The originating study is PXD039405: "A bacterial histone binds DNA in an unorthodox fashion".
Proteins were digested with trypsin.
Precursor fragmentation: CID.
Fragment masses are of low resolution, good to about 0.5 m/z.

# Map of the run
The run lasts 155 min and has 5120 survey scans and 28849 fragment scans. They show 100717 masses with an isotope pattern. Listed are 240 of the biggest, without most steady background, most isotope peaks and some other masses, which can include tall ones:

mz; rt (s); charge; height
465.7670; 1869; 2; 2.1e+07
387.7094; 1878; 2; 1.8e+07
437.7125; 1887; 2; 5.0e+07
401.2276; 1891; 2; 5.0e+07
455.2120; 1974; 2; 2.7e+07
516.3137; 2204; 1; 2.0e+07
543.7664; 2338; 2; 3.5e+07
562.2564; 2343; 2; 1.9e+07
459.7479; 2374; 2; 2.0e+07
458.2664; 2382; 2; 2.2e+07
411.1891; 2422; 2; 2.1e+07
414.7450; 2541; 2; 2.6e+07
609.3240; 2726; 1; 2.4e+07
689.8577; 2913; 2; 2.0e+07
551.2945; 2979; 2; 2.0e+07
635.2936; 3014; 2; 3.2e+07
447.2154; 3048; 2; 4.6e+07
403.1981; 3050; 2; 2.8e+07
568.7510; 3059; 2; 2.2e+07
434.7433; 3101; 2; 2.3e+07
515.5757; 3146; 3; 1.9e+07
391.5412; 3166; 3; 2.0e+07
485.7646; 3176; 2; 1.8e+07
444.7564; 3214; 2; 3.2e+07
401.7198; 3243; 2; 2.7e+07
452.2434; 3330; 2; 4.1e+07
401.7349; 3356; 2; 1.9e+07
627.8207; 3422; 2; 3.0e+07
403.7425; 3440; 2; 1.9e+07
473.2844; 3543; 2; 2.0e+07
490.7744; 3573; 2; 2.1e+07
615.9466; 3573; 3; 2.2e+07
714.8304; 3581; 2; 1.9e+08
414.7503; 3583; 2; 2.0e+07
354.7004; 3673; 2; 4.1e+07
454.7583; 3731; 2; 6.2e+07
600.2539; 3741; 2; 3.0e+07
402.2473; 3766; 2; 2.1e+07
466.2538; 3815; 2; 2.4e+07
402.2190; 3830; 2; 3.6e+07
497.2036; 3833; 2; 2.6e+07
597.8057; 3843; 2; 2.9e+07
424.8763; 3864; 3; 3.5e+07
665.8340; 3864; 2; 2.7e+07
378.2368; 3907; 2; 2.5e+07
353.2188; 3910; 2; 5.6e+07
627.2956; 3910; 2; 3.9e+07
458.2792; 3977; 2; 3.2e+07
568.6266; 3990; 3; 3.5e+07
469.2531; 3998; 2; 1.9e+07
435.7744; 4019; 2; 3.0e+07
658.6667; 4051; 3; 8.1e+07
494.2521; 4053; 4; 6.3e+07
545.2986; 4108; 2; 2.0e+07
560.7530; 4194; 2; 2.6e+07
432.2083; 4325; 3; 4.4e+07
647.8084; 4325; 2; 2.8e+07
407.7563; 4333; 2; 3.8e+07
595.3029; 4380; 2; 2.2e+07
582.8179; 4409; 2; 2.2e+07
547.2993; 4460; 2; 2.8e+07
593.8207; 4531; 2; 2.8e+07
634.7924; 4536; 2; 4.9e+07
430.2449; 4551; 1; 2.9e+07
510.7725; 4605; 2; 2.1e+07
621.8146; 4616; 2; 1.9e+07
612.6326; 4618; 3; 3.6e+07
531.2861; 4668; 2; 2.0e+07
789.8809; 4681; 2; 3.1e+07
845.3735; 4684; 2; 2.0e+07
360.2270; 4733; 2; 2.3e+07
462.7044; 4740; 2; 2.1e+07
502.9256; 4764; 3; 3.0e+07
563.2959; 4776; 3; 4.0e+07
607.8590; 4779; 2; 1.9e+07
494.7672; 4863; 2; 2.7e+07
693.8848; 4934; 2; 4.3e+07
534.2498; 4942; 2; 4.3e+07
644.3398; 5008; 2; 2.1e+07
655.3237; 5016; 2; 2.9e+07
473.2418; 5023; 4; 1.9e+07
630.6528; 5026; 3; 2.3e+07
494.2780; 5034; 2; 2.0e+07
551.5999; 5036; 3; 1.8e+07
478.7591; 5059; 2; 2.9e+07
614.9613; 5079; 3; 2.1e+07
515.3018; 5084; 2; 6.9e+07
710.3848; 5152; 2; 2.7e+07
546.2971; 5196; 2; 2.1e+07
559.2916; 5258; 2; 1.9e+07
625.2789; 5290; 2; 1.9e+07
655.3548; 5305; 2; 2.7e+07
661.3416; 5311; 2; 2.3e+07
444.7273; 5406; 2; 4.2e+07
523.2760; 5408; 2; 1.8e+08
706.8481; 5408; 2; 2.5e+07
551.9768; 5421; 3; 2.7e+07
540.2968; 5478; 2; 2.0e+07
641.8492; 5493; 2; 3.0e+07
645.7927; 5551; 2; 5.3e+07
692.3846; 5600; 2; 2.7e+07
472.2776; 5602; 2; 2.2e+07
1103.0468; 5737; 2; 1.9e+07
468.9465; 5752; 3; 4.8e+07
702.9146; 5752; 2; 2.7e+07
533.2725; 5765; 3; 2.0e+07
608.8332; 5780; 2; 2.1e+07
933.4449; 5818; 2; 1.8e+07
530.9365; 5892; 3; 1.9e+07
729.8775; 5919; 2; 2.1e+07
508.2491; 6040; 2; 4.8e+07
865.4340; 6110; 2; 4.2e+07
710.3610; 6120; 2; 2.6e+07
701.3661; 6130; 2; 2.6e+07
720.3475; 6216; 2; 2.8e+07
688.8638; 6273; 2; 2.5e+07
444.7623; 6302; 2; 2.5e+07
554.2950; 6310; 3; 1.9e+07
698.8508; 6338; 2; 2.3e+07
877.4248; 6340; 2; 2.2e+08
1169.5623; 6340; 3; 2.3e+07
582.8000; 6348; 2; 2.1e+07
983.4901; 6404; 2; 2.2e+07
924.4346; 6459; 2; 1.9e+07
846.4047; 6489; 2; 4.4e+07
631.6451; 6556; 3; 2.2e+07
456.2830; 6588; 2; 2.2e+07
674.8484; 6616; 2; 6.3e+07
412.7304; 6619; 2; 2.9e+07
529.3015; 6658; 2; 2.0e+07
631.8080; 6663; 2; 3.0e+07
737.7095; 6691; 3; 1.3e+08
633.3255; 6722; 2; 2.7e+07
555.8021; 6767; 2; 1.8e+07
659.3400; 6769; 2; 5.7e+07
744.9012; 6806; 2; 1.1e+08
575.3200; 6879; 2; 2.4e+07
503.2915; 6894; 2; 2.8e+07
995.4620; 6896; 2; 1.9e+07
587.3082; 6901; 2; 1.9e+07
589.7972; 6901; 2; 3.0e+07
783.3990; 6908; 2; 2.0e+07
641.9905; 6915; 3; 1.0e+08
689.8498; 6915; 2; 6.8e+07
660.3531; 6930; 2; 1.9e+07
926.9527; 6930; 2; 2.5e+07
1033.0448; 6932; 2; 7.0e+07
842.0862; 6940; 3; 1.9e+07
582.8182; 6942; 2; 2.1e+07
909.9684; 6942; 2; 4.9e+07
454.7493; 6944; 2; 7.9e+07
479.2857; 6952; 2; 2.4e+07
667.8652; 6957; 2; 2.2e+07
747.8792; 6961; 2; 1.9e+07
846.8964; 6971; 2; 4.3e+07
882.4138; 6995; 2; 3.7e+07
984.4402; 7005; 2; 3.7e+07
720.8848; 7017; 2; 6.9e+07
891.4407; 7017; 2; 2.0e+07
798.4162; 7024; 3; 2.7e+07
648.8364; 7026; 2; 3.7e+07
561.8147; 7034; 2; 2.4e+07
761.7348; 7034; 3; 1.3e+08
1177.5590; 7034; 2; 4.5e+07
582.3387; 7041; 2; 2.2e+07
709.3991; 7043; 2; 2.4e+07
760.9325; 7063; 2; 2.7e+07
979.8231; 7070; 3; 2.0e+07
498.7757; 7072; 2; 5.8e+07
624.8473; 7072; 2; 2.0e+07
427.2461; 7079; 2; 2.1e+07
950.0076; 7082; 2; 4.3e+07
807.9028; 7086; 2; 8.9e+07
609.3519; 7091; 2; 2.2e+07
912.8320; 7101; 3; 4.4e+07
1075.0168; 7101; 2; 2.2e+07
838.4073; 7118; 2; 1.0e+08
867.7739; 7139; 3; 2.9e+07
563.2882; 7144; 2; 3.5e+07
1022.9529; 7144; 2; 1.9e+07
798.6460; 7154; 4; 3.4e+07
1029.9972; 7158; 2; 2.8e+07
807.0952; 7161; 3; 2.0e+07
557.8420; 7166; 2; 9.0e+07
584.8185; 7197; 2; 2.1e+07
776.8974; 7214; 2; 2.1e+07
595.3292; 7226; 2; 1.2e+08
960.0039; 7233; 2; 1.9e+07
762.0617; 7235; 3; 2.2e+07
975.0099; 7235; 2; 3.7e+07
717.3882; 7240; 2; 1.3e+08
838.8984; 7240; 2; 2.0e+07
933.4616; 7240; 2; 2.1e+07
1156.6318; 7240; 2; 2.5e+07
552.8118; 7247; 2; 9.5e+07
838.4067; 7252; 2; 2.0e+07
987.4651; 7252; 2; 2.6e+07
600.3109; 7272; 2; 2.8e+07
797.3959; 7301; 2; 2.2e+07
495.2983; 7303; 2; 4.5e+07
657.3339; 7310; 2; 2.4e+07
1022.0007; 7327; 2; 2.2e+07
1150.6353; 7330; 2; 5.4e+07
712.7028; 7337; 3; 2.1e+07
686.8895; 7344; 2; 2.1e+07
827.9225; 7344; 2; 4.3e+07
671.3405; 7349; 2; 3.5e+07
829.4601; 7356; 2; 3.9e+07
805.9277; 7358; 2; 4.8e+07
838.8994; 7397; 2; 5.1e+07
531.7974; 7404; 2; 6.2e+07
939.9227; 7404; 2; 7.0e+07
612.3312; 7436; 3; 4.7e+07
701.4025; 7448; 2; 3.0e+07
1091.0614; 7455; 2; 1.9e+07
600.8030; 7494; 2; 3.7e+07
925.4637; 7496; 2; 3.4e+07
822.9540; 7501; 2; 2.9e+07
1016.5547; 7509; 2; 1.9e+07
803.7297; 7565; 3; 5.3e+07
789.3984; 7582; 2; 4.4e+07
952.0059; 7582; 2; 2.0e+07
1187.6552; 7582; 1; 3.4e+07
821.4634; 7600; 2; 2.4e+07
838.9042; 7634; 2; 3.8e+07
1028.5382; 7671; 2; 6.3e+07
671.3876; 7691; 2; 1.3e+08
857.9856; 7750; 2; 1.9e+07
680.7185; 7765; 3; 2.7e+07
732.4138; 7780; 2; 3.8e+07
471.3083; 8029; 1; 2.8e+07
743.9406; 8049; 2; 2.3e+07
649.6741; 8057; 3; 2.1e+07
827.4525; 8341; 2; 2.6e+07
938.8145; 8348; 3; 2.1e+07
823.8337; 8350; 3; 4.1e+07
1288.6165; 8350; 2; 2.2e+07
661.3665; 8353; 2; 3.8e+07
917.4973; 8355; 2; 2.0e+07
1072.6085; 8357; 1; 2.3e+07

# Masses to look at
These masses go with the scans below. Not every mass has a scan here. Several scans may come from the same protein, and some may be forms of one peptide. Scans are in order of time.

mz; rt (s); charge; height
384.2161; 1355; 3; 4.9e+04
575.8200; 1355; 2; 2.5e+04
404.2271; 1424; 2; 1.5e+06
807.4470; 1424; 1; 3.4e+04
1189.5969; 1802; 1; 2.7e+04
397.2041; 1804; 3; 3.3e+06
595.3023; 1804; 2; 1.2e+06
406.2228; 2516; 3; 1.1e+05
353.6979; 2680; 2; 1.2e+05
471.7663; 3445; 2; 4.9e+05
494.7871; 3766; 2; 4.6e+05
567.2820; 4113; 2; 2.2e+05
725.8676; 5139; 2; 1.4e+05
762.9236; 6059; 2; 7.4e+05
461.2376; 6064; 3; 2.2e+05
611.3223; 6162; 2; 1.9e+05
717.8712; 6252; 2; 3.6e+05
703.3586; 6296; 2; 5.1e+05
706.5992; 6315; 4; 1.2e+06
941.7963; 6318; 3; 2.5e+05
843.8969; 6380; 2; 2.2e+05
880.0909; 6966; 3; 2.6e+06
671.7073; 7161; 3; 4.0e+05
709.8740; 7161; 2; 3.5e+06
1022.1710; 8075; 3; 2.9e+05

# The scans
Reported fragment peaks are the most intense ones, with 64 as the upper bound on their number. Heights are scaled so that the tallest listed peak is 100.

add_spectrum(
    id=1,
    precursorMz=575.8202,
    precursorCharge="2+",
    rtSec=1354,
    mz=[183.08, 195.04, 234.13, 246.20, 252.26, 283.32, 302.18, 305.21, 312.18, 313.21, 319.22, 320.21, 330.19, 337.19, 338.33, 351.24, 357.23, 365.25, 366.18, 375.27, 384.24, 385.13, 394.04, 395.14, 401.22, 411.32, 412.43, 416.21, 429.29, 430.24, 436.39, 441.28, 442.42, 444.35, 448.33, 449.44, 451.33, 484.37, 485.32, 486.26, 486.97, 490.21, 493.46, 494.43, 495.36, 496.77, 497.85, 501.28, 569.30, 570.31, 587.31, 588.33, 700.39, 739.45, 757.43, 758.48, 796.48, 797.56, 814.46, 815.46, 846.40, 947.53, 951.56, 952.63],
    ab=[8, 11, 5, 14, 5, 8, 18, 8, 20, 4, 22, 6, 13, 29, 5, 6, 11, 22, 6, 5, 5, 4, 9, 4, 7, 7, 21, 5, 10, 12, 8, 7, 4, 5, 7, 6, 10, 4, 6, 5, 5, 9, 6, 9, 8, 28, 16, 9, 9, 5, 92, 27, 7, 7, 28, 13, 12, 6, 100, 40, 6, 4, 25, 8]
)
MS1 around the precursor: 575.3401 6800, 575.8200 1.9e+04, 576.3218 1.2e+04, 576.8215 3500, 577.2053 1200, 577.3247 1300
Ion assignments: 183.08 -> b2-NH3 | 305.21 -> y3 | 319.22 -> b3-H2O | 337.19 -> b3 | 394.04 -> b4 | 451.33 -> b5 | 490.21 -> y4 | 569.30 -> y5-H2O | 587.31 -> y5 | 588.33 -> y5 isotope | 700.39 -> y6 | 739.45 -> y7-H2O | 757.43 -> y7 | 758.48 -> y7 isotope | 796.48 -> y8-H2O | 797.56 -> y8-H2O isotope | 814.46 -> y8 | 815.46 -> y8 isotope | 846.40 -> b8 | 947.53 -> b9 | 951.56 -> y9 | 952.63 -> y9 isotope
Plausible peptides: {"AQHGGIPK(cam)TGK": "90%"}
From: Uncharacterized protein (Bd2227, Q6MKZ9)

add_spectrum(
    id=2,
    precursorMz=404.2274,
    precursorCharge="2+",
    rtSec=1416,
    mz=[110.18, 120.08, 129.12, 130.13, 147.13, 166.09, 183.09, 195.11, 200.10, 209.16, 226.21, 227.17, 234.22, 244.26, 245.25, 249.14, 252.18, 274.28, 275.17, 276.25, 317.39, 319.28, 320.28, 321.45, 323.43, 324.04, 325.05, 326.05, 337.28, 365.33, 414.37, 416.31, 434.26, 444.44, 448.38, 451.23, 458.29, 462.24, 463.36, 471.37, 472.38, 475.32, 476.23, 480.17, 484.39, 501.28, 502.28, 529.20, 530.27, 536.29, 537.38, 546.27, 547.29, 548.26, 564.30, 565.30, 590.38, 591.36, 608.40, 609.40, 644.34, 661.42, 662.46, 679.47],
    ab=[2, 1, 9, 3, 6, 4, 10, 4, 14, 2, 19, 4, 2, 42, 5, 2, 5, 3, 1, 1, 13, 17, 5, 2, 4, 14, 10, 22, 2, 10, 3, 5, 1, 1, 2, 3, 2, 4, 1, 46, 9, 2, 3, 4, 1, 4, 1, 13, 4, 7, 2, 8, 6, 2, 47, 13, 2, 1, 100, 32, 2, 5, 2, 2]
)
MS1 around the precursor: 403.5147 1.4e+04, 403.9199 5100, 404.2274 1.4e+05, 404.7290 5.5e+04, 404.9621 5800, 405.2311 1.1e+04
Compared with scan 1, this peptide measures about 343.19 Da lighter. Recurring here: scan 1's b3 and b5. Moved by the same mass: that scan's y4 to 147.13 (y1 here), y5 to 244.26 (y2 here), y7 to 414.37 (y4 here), y8 to 471.37 (y5 here), y9 to 608.40 (y6 here).
Ion assignments: 110.18 -> Imm-H | 129.12 -> y1-H2O | 147.13 -> y1 | 183.09 -> b2-NH3 | 200.10 -> b2 | 226.21 -> y2-H2O | 244.26 -> y2 | 319.28 -> b3-H2O | 337.28 -> b3 | 414.37 -> y4 | 451.23 -> b5 | 471.37 -> y5 | 472.38 -> y5 isotope | 536.29 -> a6 | 546.27 -> b6-H2O | 564.30 -> b6 | 565.30 -> b6 isotope | 590.38 -> y6-H2O | 608.40 -> y6 | 609.40 -> y6 isotope | 661.42 -> b7 | 662.46 -> b7 isotope
Plausible peptides: {"AQHGGIPK": "99%"}
From: Uncharacterized protein (Bd2227, Q6MKZ9)

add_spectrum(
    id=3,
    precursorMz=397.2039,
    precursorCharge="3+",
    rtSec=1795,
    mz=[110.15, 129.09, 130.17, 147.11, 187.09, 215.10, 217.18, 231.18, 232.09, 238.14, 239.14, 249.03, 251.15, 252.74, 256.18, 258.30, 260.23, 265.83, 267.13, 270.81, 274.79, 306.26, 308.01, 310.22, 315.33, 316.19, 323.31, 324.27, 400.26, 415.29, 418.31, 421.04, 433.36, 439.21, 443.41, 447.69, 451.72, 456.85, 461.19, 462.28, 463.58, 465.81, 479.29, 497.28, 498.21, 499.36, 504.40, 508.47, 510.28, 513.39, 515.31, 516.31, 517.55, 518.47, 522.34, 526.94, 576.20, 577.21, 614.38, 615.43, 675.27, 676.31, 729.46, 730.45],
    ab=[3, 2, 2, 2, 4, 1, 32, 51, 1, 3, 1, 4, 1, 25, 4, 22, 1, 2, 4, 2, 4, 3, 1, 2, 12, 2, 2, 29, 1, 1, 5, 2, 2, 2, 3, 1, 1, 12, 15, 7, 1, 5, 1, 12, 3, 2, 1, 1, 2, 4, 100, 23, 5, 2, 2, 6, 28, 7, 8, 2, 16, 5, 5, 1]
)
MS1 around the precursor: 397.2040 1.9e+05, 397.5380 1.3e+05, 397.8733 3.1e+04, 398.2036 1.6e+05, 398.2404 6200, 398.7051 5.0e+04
Ion assignments: 129.09 -> y1-H2O | 147.11 -> y1 | 231.18 -> b4 2+ | 258.30 -> y5 2+ | 267.13 -> b2 | 324.27 -> b3 | 418.31 -> y4 | 456.85 -> b9-H2O 2+ | 461.19 -> b4 | 465.81 -> b9 2+ | 497.28 -> y5-H2O | 498.21 -> y5-H2O isotope | 515.31 -> y5 | 516.31 -> y5 isotope | 522.34 -> b10 2+ | 526.94 -> y10 2+ | 576.20 -> b5 | 577.21 -> b5 isotope | 614.38 -> y6 | 615.43 -> y6 isotope | 675.27 -> b6 | 676.31 -> b6 isotope | 729.46 -> y7 | 730.45 -> y7 isotope
Plausible peptides: {"HEGHDVPGTLK": "99%"}
From: Uncharacterized protein (Bd2227, Q6MKZ9)

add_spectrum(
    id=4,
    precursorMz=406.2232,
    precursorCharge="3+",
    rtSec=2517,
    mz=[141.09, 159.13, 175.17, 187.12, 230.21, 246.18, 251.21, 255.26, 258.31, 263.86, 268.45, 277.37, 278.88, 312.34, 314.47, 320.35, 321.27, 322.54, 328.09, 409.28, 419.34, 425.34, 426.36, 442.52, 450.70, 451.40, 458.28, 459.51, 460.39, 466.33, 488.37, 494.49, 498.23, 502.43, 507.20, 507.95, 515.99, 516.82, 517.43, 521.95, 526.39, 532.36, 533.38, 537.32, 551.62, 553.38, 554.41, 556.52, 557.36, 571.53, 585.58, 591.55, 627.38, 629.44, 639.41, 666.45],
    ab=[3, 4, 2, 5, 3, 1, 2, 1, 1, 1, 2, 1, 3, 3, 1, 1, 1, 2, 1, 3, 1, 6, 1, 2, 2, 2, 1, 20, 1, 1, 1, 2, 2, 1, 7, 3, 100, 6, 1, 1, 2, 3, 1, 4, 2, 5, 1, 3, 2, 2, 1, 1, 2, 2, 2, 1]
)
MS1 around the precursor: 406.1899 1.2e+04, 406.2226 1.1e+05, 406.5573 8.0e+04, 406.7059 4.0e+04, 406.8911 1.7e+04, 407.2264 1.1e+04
Ion assignments: 159.13 -> a2 | 187.12 -> b2 | 312.34 -> y2 | 425.34 -> y3 | 426.36 -> y3 isotope | 459.51 -> y7 2+ | 515.99 -> y8 2+ | 553.38 -> y4 | 554.41 -> y4 isotope
Plausible peptides: {"GELNHIQIHR": "99%"}
From: Probable acyl-CoA dehydrogenase (Bd2924, Q6MJ59)

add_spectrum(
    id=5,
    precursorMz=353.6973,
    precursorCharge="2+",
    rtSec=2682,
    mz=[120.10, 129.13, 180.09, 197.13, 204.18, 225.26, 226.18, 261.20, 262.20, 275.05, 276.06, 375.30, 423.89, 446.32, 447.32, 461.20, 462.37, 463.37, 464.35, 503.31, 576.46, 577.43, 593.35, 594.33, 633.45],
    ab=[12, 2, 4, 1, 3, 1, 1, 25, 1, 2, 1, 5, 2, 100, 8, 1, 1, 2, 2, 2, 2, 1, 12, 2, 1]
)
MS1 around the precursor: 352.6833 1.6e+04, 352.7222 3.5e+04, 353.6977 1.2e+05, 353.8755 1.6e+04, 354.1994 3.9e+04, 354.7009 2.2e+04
Ion assignments: 204.18 -> y2 | 261.20 -> b2 | 375.30 -> b4 | 446.32 -> y5 | 447.32 -> y5 isotope | 503.31 -> b5
Plausible peptides: {"YPGGKGK": "45%"}
From: site-specific DNA-methyltransferase (adenine-specific) (AZI87_05855, A0A162GR64), if the peptide is right

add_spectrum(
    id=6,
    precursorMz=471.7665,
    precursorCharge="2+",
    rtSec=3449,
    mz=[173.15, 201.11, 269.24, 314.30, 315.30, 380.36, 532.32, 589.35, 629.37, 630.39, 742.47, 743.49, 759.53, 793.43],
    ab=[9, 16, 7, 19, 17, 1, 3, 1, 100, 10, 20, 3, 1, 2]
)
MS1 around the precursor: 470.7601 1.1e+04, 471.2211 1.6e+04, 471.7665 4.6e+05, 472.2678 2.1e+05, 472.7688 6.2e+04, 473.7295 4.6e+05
Ion assignments: 173.15 -> a2 | 201.11 -> b2 | 314.30 -> b3 | 532.32 -> y5 | 629.37 -> y6 | 630.39 -> y6 isotope | 742.47 -> y7 | 743.49 -> y7 isotope
Plausible peptides: {"SLLPADAQK": "90%"}
From: Probable acyl-CoA dehydrogenase (Bd2924, Q6MJ59)

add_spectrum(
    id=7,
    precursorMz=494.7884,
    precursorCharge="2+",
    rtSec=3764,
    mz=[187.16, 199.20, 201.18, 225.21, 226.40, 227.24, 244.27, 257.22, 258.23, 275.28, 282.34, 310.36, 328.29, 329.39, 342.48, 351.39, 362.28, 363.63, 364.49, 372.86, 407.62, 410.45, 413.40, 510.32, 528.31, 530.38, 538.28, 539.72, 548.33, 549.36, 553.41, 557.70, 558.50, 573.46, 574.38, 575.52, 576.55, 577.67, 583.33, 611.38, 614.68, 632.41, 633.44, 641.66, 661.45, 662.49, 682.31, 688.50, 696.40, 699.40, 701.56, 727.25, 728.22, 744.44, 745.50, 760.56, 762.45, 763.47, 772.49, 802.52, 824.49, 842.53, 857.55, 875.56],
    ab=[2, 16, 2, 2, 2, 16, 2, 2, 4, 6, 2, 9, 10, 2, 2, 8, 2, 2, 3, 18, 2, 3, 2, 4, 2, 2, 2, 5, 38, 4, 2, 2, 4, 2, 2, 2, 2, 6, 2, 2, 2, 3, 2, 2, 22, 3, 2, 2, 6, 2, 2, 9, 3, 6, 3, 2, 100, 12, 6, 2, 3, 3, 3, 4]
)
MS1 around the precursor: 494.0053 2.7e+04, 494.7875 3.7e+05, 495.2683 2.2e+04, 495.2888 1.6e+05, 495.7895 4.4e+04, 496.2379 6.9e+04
Ion assignments: 199.20 -> a2 | 227.24 -> b2 | 257.22 -> y2-H2O | 258.23 -> y2-NH3 | 275.28 -> y2 | 310.36 -> b3-H2O | 328.29 -> b3 | 372.86 -> y7-H2O 2+ | 413.40 -> a4 | 510.32 -> b5-H2O | 528.31 -> b5 | 548.33 -> y5 | 549.36 -> y5 isotope | 661.45 -> y6 | 662.49 -> y6 isotope | 696.40 -> b7-H2O | 744.44 -> y7-H2O | 762.45 -> y7 | 763.47 -> y7 isotope | 824.49 -> b8-H2O | 842.53 -> b8 | 857.55 -> y8-H2O | 875.56 -> y8
Plausible peptides: {"LLTLSGEQK": "99%"}
From: Probable acyl-CoA dehydrogenase (Bd2924, Q6MJ59)

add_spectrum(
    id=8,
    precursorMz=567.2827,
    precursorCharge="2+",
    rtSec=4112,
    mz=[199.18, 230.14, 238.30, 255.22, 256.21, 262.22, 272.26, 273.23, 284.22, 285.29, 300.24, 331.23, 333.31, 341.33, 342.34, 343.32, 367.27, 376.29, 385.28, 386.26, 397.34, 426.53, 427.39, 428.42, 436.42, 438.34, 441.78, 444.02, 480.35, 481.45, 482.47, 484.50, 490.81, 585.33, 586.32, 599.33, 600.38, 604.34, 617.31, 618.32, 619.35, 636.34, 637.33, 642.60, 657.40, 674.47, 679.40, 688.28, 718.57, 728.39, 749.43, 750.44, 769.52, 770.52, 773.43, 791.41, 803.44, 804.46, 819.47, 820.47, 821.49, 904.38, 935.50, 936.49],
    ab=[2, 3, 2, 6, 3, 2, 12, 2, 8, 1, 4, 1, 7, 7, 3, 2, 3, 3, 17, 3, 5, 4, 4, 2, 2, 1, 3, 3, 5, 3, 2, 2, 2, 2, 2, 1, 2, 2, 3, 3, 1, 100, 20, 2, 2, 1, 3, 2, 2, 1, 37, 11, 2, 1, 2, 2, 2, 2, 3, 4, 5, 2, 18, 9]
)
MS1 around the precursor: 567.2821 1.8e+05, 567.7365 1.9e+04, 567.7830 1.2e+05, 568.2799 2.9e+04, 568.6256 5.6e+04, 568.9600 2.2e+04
Ion assignments: 333.31 -> y3 | 367.27 -> b3-H2O | 385.28 -> b3 | 386.26 -> b3 isotope | 480.35 -> b4-H2O | 618.32 -> y6-H2O | 636.34 -> y6 | 637.33 -> y6 isotope | 749.43 -> y7 | 750.44 -> y7 isotope | 935.50 -> y8 | 936.49 -> y8 isotope
Plausible peptides: {"TPWISSEASR": "99%"}
From: Soluble ligand binding domain-containing protein (Bd3283, Q6MI86)

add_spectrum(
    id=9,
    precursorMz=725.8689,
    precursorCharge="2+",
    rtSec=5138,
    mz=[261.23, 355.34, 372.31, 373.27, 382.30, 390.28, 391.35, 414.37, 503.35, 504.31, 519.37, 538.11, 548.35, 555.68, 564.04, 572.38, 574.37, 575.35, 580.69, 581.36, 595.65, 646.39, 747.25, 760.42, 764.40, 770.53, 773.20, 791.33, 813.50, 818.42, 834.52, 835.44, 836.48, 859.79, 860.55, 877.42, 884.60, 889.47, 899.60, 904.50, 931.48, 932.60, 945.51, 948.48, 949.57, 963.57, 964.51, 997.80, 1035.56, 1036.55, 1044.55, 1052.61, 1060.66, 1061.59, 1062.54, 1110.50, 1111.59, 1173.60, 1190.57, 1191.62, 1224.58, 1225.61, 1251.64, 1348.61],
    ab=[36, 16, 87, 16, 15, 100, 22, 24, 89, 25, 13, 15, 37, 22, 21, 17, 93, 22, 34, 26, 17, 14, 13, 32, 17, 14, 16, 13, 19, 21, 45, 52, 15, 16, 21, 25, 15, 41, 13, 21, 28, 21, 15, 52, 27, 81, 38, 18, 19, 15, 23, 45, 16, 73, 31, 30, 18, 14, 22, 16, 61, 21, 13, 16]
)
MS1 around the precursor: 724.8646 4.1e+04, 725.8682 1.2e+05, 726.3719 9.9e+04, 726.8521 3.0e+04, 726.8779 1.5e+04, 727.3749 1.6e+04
Ion assignments: 261.23 -> y2 | 390.28 -> y3 | 391.35 -> y3 isotope | 503.35 -> y4 | 504.31 -> y4 isotope | 574.37 -> y5 | 575.35 -> y5 isotope | 764.40 -> b6 | 834.52 -> y7 | 877.42 -> b7 | 931.48 -> b8-NH3 | 932.60 -> b8-NH3 isotope | 945.51 -> y8-H2O | 948.48 -> b8 | 949.57 -> b8 isotope | 963.57 -> y8 | 964.51 -> y8 isotope | 1044.55 -> b9-NH3 | 1061.59 -> b9 | 1062.54 -> b9 isotope | 1110.50 -> y9 | 1111.59 -> y9 isotope | 1173.60 -> b10-NH3 | 1190.57 -> b10 | 1191.62 -> b10 isotope | 1224.58 -> y10 | 1225.61 -> y10 isotope
Plausible peptides: {"LLNM(ox)EM(ox)LAIENK": "99%"}
From: Uncharacterized protein (Bd2227, Q6MKZ9)

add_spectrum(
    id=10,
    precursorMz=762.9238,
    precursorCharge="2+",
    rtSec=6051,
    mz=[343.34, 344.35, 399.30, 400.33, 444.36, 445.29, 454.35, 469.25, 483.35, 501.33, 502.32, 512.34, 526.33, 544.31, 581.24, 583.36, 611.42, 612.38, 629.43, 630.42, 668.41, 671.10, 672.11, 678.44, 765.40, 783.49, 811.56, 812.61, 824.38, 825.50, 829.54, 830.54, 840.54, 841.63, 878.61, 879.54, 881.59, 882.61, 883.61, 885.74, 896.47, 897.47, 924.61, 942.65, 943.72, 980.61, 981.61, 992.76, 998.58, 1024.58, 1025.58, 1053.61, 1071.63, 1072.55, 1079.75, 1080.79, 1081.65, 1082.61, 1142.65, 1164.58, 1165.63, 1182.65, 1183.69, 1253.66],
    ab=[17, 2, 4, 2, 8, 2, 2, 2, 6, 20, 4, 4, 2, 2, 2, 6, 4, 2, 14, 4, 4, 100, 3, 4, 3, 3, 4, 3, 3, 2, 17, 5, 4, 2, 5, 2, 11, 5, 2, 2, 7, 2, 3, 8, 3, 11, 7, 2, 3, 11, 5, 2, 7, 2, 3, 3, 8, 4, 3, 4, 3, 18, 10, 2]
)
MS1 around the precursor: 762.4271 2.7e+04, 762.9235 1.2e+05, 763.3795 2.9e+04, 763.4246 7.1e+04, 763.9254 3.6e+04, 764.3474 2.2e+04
Ion assignments: 343.34 -> y3 | 444.36 -> y4 | 445.29 -> y4 isotope | 454.35 -> b5 | 483.35 -> y5-H2O | 501.33 -> y5 | 502.32 -> y5 isotope | 583.36 -> b6 | 611.42 -> y6-H2O | 629.43 -> y6 | 630.42 -> y6 isotope | 668.41 -> a7 | 671.10 -> y13 2+ | 678.44 -> b7-H2O | 765.40 -> b8-H2O | 783.49 -> b8 | 811.56 -> y8-H2O | 812.61 -> y8-H2O isotope | 829.54 -> y8 | 830.54 -> y8 isotope | 878.61 -> b9-H2O | 879.54 -> b9-H2O isotope | 896.47 -> b9 | 897.47 -> b9 isotope | 924.61 -> y9-H2O | 942.65 -> y9 | 943.72 -> y9 isotope | 1024.58 -> b10 | 1025.58 -> b10 isotope | 1071.63 -> y10 | 1072.55 -> y10 isotope | 1081.65 -> b11 | 1082.61 -> b11 isotope | 1142.65 -> y11 | 1164.58 -> b12-H2O | 1182.65 -> b12 | 1183.69 -> b12 isotope
Plausible peptides: {"ALPTAELSLQGTPAR": "99%"}
From: Probable acyl-CoA dehydrogenase (Bd2924, Q6MJ59)

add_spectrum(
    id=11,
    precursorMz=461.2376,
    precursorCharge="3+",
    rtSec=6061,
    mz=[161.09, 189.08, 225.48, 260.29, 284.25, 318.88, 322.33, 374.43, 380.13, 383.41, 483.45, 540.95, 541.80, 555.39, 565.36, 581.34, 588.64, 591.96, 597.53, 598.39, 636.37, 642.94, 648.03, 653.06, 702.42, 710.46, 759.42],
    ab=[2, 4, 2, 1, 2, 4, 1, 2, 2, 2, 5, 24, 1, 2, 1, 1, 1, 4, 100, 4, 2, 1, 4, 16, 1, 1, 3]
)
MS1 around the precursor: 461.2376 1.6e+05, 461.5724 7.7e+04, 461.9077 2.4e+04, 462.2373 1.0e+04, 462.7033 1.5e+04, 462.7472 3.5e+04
Ion assignments: 189.08 -> b2 | 318.88 -> y5 2+ | 483.45 -> y8 2+ | 540.95 -> y9 2+ | 597.53 -> y10 2+ | 648.03 -> y11 2+
Plausible peptides: {"STLDSLEADFRK": "99%"}
From: Probable acyl-CoA dehydrogenase (Bd2924, Q6MJ59)

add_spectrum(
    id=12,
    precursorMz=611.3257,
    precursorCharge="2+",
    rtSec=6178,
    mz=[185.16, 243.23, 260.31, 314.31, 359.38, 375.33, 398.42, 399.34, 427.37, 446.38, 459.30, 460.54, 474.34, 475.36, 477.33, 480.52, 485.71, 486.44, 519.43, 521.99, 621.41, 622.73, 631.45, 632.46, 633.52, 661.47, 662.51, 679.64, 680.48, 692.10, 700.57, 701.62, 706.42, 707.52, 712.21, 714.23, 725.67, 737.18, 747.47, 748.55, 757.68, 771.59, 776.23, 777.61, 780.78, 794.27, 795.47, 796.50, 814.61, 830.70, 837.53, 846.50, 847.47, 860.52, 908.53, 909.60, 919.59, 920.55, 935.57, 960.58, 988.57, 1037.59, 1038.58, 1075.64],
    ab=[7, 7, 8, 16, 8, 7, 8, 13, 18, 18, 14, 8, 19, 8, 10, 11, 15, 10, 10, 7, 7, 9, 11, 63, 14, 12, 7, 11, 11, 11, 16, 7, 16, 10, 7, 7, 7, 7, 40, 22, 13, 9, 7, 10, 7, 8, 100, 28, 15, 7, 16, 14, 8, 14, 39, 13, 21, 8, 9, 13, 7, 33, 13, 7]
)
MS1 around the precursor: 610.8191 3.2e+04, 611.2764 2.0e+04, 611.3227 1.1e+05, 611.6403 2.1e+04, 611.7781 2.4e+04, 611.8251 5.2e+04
Ion assignments: 185.16 -> b2 | 243.23 -> y2-NH3 | 260.31 -> y2 | 314.31 -> b3 | 375.33 -> y3 | 398.42 -> y7 2+ | 399.34 -> a4 | 427.37 -> b4 | 446.38 -> y4 | 519.43 -> y9 2+ | 632.46 -> y6 | 633.52 -> y6 isotope | 661.47 -> b6 | 662.51 -> b6 isotope | 795.47 -> y7 | 796.50 -> y7 isotope | 908.53 -> y8 | 909.60 -> y8 isotope | 1037.59 -> y9 | 1038.58 -> y9 isotope | 1075.64 -> b10
Plausible peptides: {"ALELYADADLK": "99%"}
From: Probable acyl-CoA dehydrogenase (Bd2924, Q6MJ59)

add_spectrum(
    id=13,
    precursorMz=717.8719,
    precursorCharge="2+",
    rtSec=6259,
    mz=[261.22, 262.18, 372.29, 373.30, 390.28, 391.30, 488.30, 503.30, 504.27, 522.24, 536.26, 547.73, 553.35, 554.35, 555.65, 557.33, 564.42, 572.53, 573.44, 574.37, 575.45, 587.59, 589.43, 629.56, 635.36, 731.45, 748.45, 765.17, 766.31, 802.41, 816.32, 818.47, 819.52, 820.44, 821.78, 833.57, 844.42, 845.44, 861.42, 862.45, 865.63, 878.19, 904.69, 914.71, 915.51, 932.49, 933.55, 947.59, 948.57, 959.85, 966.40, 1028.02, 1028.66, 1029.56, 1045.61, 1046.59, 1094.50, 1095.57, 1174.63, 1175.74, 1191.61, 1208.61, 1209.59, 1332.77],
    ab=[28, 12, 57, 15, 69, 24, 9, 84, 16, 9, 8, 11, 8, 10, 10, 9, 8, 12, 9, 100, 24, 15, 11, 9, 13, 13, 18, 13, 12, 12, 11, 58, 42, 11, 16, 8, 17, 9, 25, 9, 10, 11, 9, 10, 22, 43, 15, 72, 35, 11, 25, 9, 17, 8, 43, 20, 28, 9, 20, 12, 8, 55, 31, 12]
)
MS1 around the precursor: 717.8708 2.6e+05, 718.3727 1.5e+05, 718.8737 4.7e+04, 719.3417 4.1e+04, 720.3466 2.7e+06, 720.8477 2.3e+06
Compared with scan 9, the neutral mass is about 15.99 Da lighter. Shared peaks include that scan's y2, y3, y4 and y5. Shifted by that mass: that scan's b6 to 748.45, b7 to 861.42, b8 to 932.49, b9 to 1045.61, b10 to 1174.63.
Ion assignments: 261.22 -> y2 | 390.28 -> y3 | 391.30 -> y3 isotope | 488.30 -> b4 | 503.30 -> y4 | 504.27 -> y4 isotope | 557.33 -> y5-NH3 | 574.37 -> y5 | 575.45 -> y5 isotope | 589.43 -> a5 | 731.45 -> b6-NH3 | 748.45 -> b6 | 818.47 -> y7 | 844.42 -> b7-NH3 | 845.44 -> b7-NH3 isotope | 861.42 -> b7 | 862.45 -> b7 isotope | 915.51 -> b8-NH3 | 932.49 -> b8 | 933.55 -> b8 isotope | 947.59 -> y8 | 948.57 -> y8 isotope | 1028.66 -> b9-NH3 | 1029.56 -> b9-NH3 isotope | 1045.61 -> b9 | 1046.59 -> b9 isotope | 1094.50 -> y9 | 1095.57 -> y9 isotope | 1174.63 -> b10 | 1175.74 -> b10 isotope | 1191.61 -> y10-NH3 | 1208.61 -> y10 | 1209.59 -> y10 isotope
Plausible peptides: {"LLNM(ox)EMLAIENK": "99%"}
From: Uncharacterized protein (Bd2227, Q6MKZ9)

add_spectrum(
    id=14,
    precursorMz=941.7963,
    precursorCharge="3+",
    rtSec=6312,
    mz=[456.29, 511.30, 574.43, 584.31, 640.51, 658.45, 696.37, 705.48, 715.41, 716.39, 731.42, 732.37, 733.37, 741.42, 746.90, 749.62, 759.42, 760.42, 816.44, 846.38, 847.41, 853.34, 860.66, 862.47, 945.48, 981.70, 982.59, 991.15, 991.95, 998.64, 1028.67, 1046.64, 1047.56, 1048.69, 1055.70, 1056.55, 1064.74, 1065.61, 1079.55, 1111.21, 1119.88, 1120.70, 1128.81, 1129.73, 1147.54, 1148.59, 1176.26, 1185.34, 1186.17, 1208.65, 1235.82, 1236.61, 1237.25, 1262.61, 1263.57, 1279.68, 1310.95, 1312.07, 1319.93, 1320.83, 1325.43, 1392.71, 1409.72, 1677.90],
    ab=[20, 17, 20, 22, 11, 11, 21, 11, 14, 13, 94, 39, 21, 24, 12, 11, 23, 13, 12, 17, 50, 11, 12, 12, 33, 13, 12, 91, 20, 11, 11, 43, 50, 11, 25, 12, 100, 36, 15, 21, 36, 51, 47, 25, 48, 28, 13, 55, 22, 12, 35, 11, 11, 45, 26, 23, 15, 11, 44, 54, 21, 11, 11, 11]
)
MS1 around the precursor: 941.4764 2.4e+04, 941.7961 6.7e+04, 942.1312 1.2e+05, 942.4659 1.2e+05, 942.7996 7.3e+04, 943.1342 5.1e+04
Ion assignments: 456.29 -> y4 | 574.43 -> y10 2+ | 584.31 -> y5 | 696.37 -> b7 | 705.48 -> y12 2+ | 731.42 -> y6 | 732.37 -> y6 isotope | 846.38 -> y7 | 945.48 -> y8 | 991.15 -> y18 2+ | 1046.64 -> y9 | 1055.70 -> y19-H2O 2+ | 1064.74 -> y19 2+ | 1120.70 -> b21 2+ | 1128.81 -> y20 2+ | 1147.54 -> y10 | 1148.59 -> y10 isotope | 1185.34 -> y21 2+ | 1235.82 -> y22 2+ | 1262.61 -> y11 | 1263.57 -> y11 isotope | 1319.93 -> y24 2+ | 1325.43 -> b25 2+ | 1392.71 -> y12-NH3 | 1409.72 -> y12
Plausible peptides: {"GKPATLQFTPTANSFDTTVDFQGSHR": "99%"}
From: Uncharacterized protein (Bd2227, Q6MKZ9)

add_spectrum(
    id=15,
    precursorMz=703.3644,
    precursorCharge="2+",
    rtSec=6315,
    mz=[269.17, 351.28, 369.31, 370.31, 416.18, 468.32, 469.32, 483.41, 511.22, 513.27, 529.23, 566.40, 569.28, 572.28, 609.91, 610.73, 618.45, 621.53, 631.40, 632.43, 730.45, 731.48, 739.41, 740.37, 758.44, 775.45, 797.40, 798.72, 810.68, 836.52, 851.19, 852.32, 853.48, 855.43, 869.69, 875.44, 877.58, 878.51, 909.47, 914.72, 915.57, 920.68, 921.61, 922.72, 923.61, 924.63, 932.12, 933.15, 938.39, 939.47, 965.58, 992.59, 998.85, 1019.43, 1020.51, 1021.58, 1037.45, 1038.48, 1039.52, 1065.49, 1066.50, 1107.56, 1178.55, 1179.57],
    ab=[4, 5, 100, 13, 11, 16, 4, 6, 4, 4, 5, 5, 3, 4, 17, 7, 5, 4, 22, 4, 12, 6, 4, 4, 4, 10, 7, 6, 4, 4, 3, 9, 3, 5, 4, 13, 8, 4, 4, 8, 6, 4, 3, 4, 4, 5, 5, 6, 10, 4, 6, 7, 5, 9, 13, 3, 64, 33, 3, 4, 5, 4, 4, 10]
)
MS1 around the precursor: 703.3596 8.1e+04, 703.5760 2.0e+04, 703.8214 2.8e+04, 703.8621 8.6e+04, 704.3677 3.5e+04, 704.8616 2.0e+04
Ion assignments: 351.28 -> y3-H2O | 369.31 -> y3 | 370.31 -> y3 isotope | 468.32 -> y4 | 469.32 -> y4 isotope | 511.22 -> b5-H2O | 529.23 -> b5 | 618.45 -> y10 2+ | 631.40 -> y5 | 632.43 -> y5 isotope | 730.45 -> y6 | 731.48 -> y6 isotope | 758.44 -> b7-NH3 | 775.45 -> b7 | 877.58 -> y7 | 878.51 -> y7 isotope | 938.39 -> b8 | 939.47 -> b8 isotope | 992.59 -> y8 | 1019.43 -> b9-H2O | 1020.51 -> b9-NH3 | 1021.58 -> b9-NH3 isotope | 1037.45 -> b9 | 1038.48 -> b9 isotope | 1107.56 -> y9
Plausible peptides: {"LGQDDFVYVPPR": "99%"}
From: Soluble ligand binding domain-containing protein (Bd3283, Q6MI86)

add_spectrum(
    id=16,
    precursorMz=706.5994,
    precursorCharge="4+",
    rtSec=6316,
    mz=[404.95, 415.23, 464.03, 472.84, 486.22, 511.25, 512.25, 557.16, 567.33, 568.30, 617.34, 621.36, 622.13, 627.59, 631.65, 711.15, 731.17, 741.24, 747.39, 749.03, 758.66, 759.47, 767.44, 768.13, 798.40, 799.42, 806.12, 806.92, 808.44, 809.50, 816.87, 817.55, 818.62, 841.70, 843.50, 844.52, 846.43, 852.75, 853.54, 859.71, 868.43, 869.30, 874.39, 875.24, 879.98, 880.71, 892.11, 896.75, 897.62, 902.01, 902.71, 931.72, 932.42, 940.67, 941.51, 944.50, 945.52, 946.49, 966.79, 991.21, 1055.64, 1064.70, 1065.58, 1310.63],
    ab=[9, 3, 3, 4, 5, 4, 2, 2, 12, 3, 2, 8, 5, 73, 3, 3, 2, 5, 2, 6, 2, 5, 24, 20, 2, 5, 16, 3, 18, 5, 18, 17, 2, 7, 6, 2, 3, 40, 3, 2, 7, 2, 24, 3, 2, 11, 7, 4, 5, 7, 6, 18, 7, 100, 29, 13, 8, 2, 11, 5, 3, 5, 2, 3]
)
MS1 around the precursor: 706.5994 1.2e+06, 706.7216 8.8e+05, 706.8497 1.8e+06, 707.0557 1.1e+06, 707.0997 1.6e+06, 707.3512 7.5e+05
The same neutral mass as scan 14, at another charge and at about the same time. Shared peaks include scan 14's y7, y18 2+ and y19 2+.
Ion assignments: 567.33 -> y5-NH3 | 627.59 -> y17 3+ | 749.03 -> y13 2+ | 806.12 -> y14 2+ | 843.50 -> b8 | 844.52 -> b8 isotope | 846.43 -> y7 | 892.11 -> y16 2+ | 940.67 -> y17 2+ | 944.50 -> b9 | 991.21 -> y18 2+ | 1064.70 -> y19 2+
Plausible peptides: {"GKPATLQFTPTANSFDTTVDFQGSHR": "99%"}
From: Uncharacterized protein (Bd2227, Q6MKZ9)

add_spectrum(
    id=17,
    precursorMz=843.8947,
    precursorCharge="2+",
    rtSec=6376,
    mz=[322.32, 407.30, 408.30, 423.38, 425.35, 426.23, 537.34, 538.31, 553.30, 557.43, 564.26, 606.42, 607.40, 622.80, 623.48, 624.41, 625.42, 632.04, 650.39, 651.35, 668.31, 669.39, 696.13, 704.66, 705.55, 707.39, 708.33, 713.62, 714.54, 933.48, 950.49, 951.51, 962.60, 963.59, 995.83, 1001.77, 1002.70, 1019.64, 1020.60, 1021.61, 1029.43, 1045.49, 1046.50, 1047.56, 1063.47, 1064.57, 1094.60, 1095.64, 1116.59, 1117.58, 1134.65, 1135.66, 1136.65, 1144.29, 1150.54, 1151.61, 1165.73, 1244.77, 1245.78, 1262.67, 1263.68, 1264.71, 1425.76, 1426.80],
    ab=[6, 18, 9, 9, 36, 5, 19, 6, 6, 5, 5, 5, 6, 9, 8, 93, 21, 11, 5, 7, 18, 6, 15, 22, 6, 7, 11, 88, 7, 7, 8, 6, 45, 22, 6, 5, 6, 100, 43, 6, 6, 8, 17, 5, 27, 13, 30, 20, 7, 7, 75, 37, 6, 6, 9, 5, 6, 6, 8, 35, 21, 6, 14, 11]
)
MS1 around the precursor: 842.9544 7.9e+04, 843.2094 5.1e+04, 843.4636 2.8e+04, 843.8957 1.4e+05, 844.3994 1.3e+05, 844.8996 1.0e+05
Ion assignments: 322.32 -> y2 | 407.30 -> b3-H2O | 423.38 -> y3 | 425.35 -> b3 | 426.23 -> b3 isotope | 537.34 -> y4 | 538.31 -> y4 isotope | 553.30 -> b4 | 606.42 -> y5-H2O | 607.40 -> y5-NH3 | 624.41 -> y5 | 625.42 -> y5 isotope | 632.04 -> y11 2+ | 650.39 -> b5-H2O | 651.35 -> b5-NH3 | 668.31 -> b5 | 669.39 -> b5 isotope | 704.66 -> y12-H2O 2+ | 707.39 -> b6-H2O | 708.33 -> b6-NH3 | 713.62 -> y12 2+ | 933.48 -> b8-NH3 | 950.49 -> b8 | 951.51 -> b8 isotope | 962.60 -> y8 | 963.59 -> y8 isotope | 1019.64 -> y9 | 1020.60 -> y9 isotope | 1045.49 -> b9-H2O | 1046.50 -> b9-NH3 | 1047.56 -> b9-NH3 isotope | 1063.47 -> b9 | 1064.57 -> b9 isotope | 1116.59 -> y10-H2O | 1134.65 -> y10 | 1135.66 -> y10 isotope | 1150.54 -> b10 | 1151.61 -> b10 isotope | 1244.77 -> y11-H2O | 1262.67 -> y11 | 1263.68 -> y11 isotope | 1425.76 -> y12 | 1426.80 -> y12 isotope
Plausible peptides: {"NFYQDGPQLSNTFR": "99%"}
From: Probable acyl-CoA dehydrogenase (Bd2924, Q6MJ59)

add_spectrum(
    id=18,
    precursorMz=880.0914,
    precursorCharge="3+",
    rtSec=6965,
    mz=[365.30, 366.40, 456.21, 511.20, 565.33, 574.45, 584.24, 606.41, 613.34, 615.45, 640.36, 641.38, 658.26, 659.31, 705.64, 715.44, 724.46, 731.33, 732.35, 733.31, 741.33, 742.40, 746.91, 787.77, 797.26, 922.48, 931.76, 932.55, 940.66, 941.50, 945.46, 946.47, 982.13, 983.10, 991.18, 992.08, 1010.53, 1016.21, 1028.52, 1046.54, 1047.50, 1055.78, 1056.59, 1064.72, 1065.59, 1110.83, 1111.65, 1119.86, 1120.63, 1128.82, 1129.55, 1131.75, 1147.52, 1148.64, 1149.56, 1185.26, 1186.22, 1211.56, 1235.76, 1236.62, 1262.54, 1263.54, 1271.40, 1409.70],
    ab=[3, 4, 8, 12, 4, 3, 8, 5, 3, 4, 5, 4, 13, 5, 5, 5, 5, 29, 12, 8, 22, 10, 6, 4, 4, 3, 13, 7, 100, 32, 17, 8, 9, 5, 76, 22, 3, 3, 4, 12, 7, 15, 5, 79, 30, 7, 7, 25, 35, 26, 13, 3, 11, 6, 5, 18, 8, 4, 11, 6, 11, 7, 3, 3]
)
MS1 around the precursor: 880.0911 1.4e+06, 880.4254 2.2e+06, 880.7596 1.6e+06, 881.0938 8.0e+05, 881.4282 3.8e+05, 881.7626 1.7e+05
Compared with scan 14, this peptide measures about 185.11 Da lighter. The peaks in common include that scan's y10 2+, y11, y12, y18 2+, y19 2+, y20 2+, y21 2+ and y22 2+. Moved by the same mass: scan 14's b7 to 511.20 (b5 here).
Ion assignments: 456.21 -> y4 | 511.20 -> b5 | 574.45 -> y10 2+ | 584.24 -> y5 | 606.41 -> b12-H2O 2+ | 615.45 -> b12 2+ | 640.36 -> b6-H2O | 658.26 -> b6 | 659.31 -> b6 isotope | 731.33 -> y6 | 732.35 -> y6 isotope | 741.33 -> b7-H2O | 940.66 -> y17 2+ | 945.46 -> y8 | 946.47 -> y8 isotope | 982.13 -> y18-H2O 2+ | 991.18 -> y18 2+ | 1010.53 -> b10-H2O | 1028.52 -> b10 | 1046.54 -> y9 | 1047.50 -> y9 isotope | 1064.72 -> y19 2+ | 1111.65 -> b21-H2O 2+ | 1120.63 -> b21 2+ | 1128.82 -> y20 2+ | 1129.55 -> y10-H2O | 1147.52 -> y10 | 1148.64 -> y10 isotope | 1185.26 -> y21 2+ | 1211.56 -> b12-H2O | 1235.76 -> y22 2+ | 1262.54 -> y11 | 1263.54 -> y11 isotope | 1409.70 -> y12
Plausible peptides: {"PATLQFTPTANSFDTTVDFQGSHR": "99%"}
From: Uncharacterized protein (Bd2227, Q6MKZ9)

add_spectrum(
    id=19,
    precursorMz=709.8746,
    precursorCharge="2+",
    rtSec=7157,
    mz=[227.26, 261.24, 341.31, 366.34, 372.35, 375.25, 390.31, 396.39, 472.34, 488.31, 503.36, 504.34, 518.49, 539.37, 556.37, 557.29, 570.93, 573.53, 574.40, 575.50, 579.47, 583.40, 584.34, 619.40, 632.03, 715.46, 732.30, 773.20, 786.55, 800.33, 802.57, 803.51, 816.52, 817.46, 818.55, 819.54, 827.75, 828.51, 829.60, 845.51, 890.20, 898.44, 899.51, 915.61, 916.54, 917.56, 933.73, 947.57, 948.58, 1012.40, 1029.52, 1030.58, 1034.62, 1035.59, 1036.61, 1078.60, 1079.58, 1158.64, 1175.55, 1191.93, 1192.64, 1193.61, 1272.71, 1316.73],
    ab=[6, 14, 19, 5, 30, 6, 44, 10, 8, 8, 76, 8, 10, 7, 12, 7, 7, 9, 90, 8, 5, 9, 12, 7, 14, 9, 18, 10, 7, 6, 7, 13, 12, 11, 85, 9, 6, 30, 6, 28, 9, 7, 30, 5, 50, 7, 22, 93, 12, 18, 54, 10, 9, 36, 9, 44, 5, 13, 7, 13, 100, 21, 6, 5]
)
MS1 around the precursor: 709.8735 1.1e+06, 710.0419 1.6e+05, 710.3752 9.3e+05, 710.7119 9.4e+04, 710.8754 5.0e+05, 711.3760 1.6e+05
Compared with scan 13, the neutral mass is about 15.99 Da lighter. Recurring here: that scan's y2, y3, y4, y5, y7 and y8. Moved by the same mass: scan 13's b4 to 472.34, b6 to 732.30, b7 to 845.51, b8 to 916.54, b9 to 1029.52.
Ion assignments: 227.26 -> b2 | 261.24 -> y2 | 341.31 -> b3 | 372.35 -> y3-H2O | 390.31 -> y3 | 472.34 -> b4 | 503.36 -> y4 | 504.34 -> y4 isotope | 556.37 -> y5-H2O | 574.40 -> y5 | 575.50 -> y5 isotope | 583.40 -> b5-H2O | 584.34 -> b5-NH3 | 715.46 -> b6-NH3 | 732.30 -> b6 | 818.55 -> y7 | 819.54 -> y7 isotope | 828.51 -> b7-NH3 | 829.60 -> b7-NH3 isotope | 845.51 -> b7 | 898.44 -> b8-H2O | 899.51 -> b8-NH3 | 916.54 -> b8 | 917.56 -> b8 isotope | 947.57 -> y8 | 948.58 -> y8 isotope | 1029.52 -> b9 | 1030.58 -> b9 isotope | 1078.60 -> y9 | 1079.58 -> y9 isotope | 1158.64 -> b10 | 1175.55 -> y10-NH3 | 1192.64 -> y10 | 1193.61 -> y10 isotope | 1272.71 -> b11
Plausible peptides: {"LLNMEMLAIENK": "99%"}
From: Uncharacterized protein (Bd2227, Q6MKZ9)

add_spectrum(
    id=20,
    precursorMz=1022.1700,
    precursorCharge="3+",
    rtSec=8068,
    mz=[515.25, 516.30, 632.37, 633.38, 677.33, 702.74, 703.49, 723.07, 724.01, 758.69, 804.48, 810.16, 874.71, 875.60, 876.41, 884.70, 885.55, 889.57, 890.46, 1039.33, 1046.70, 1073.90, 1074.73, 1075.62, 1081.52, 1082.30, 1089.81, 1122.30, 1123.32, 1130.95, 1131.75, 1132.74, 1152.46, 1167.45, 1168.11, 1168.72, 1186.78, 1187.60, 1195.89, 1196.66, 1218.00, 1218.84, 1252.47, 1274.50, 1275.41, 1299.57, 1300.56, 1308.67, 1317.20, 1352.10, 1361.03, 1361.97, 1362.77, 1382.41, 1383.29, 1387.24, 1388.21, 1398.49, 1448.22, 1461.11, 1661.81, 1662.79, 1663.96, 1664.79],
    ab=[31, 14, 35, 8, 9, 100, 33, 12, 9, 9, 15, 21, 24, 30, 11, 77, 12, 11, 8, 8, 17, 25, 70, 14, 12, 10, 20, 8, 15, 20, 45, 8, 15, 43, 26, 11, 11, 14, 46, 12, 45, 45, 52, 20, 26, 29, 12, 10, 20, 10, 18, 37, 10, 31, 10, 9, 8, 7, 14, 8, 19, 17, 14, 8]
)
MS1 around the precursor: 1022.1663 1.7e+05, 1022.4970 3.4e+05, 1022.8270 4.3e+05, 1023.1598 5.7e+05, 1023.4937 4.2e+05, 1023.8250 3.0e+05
Ion assignments: 515.25 -> y4 | 516.30 -> y4 isotope | 702.74 -> y12 2+ | 810.16 -> y14 2+ | 874.71 -> y15 2+ | 1046.70 -> b19 2+ | 1073.90 -> y19 2+ | 1167.45 -> y20 2+ | 1218.00 -> b22 2+ or y21 2+ | 1274.50 -> y22 2+ | 1275.41 -> b23 2+ | 1299.57 -> b12-H2O | 1300.56 -> b12-H2O isotope | 1661.81 -> b15 | 1662.79 -> b15 isotope
Plausible peptides: {"AVTDMLTWAQEAESQPPVHVPFDPWGR": "90%"}
From: Probable acyl-CoA dehydrogenase (Bd2924, Q6MJ59)

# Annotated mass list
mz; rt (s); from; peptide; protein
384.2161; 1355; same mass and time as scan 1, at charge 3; AQHGGIPK(cam)TGK; Uncharacterized protein (Q6MKZ9)
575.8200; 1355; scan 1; AQHGGIPK(cam)TGK; Uncharacterized protein (Q6MKZ9)
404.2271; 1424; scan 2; AQHGGIPK; Uncharacterized protein (Q6MKZ9)
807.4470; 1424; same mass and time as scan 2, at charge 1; AQHGGIPK; Uncharacterized protein (Q6MKZ9)
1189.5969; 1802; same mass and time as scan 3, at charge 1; HEGHDVPGTLK; Uncharacterized protein (Q6MKZ9)
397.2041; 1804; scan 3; HEGHDVPGTLK; Uncharacterized protein (Q6MKZ9)
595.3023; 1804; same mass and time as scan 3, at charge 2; HEGHDVPGTLK; Uncharacterized protein (Q6MKZ9)
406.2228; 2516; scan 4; GELNHIQIHR; Probable acyl-CoA dehydrogenase (Q6MJ59)
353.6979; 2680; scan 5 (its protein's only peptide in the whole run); YPGGKGK (only a guess); site-specific DNA-methyltransferase (adenine-specific) (A0A162GR64), if the peptide is right (rests on one peptide)
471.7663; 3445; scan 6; SLLPADAQK; Probable acyl-CoA dehydrogenase (Q6MJ59)
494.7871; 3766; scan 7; LLTLSGEQK; Probable acyl-CoA dehydrogenase (Q6MJ59)
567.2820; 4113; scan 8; TPWISSEASR; Soluble ligand binding domain-containing protein (Q6MI86)
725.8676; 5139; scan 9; LLNM(ox)EM(ox)LAIENK; Uncharacterized protein (Q6MKZ9)
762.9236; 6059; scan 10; ALPTAELSLQGTPAR; Probable acyl-CoA dehydrogenase (Q6MJ59)
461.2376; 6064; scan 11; STLDSLEADFRK; Probable acyl-CoA dehydrogenase (Q6MJ59)
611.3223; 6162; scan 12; ALELYADADLK; Probable acyl-CoA dehydrogenase (Q6MJ59)
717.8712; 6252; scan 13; LLNM(ox)EMLAIENK; Uncharacterized protein (Q6MKZ9)
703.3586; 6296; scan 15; LGQDDFVYVPPR; Soluble ligand binding domain-containing protein (Q6MI86)
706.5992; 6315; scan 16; GKPATLQFTPTANSFDTTVDFQGSHR; Uncharacterized protein (Q6MKZ9)
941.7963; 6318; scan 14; GKPATLQFTPTANSFDTTVDFQGSHR; Uncharacterized protein (Q6MKZ9)
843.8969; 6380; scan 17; NFYQDGPQLSNTFR; Probable acyl-CoA dehydrogenase (Q6MJ59)
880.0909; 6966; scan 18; PATLQFTPTANSFDTTVDFQGSHR; Uncharacterized protein (Q6MKZ9)
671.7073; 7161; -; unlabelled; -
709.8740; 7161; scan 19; LLNMEMLAIENK; Uncharacterized protein (Q6MKZ9)
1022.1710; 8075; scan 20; AVTDMLTWAQEAESQPPVHVPFDPWGR; Probable acyl-CoA dehydrogenase (Q6MJ59)

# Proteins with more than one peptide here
- Scans 1, 2, 3, 9, 13, 14, 16, 18 and 19: 6 peptides of Uncharacterized protein (Bd2227, Q6MKZ9). These scans cover residues 23-56 and 85-110 of its 132 residues.
- Scans 4, 6, 7, 10, 11, 12, 17 and 20: 8 peptides of Probable acyl-CoA dehydrogenase (Bd2924, Q6MJ59). These scans cover residues 3-16, 27-35, 48-74, 141-151, 247-256, 265-279, 339-350 and 472-480 of its 505 residues.
- Scans 8 and 15: 2 peptides of Soluble ligand binding domain-containing protein (Bd3283, Q6MI86). These scans cover residues 138-159 of its 184 residues.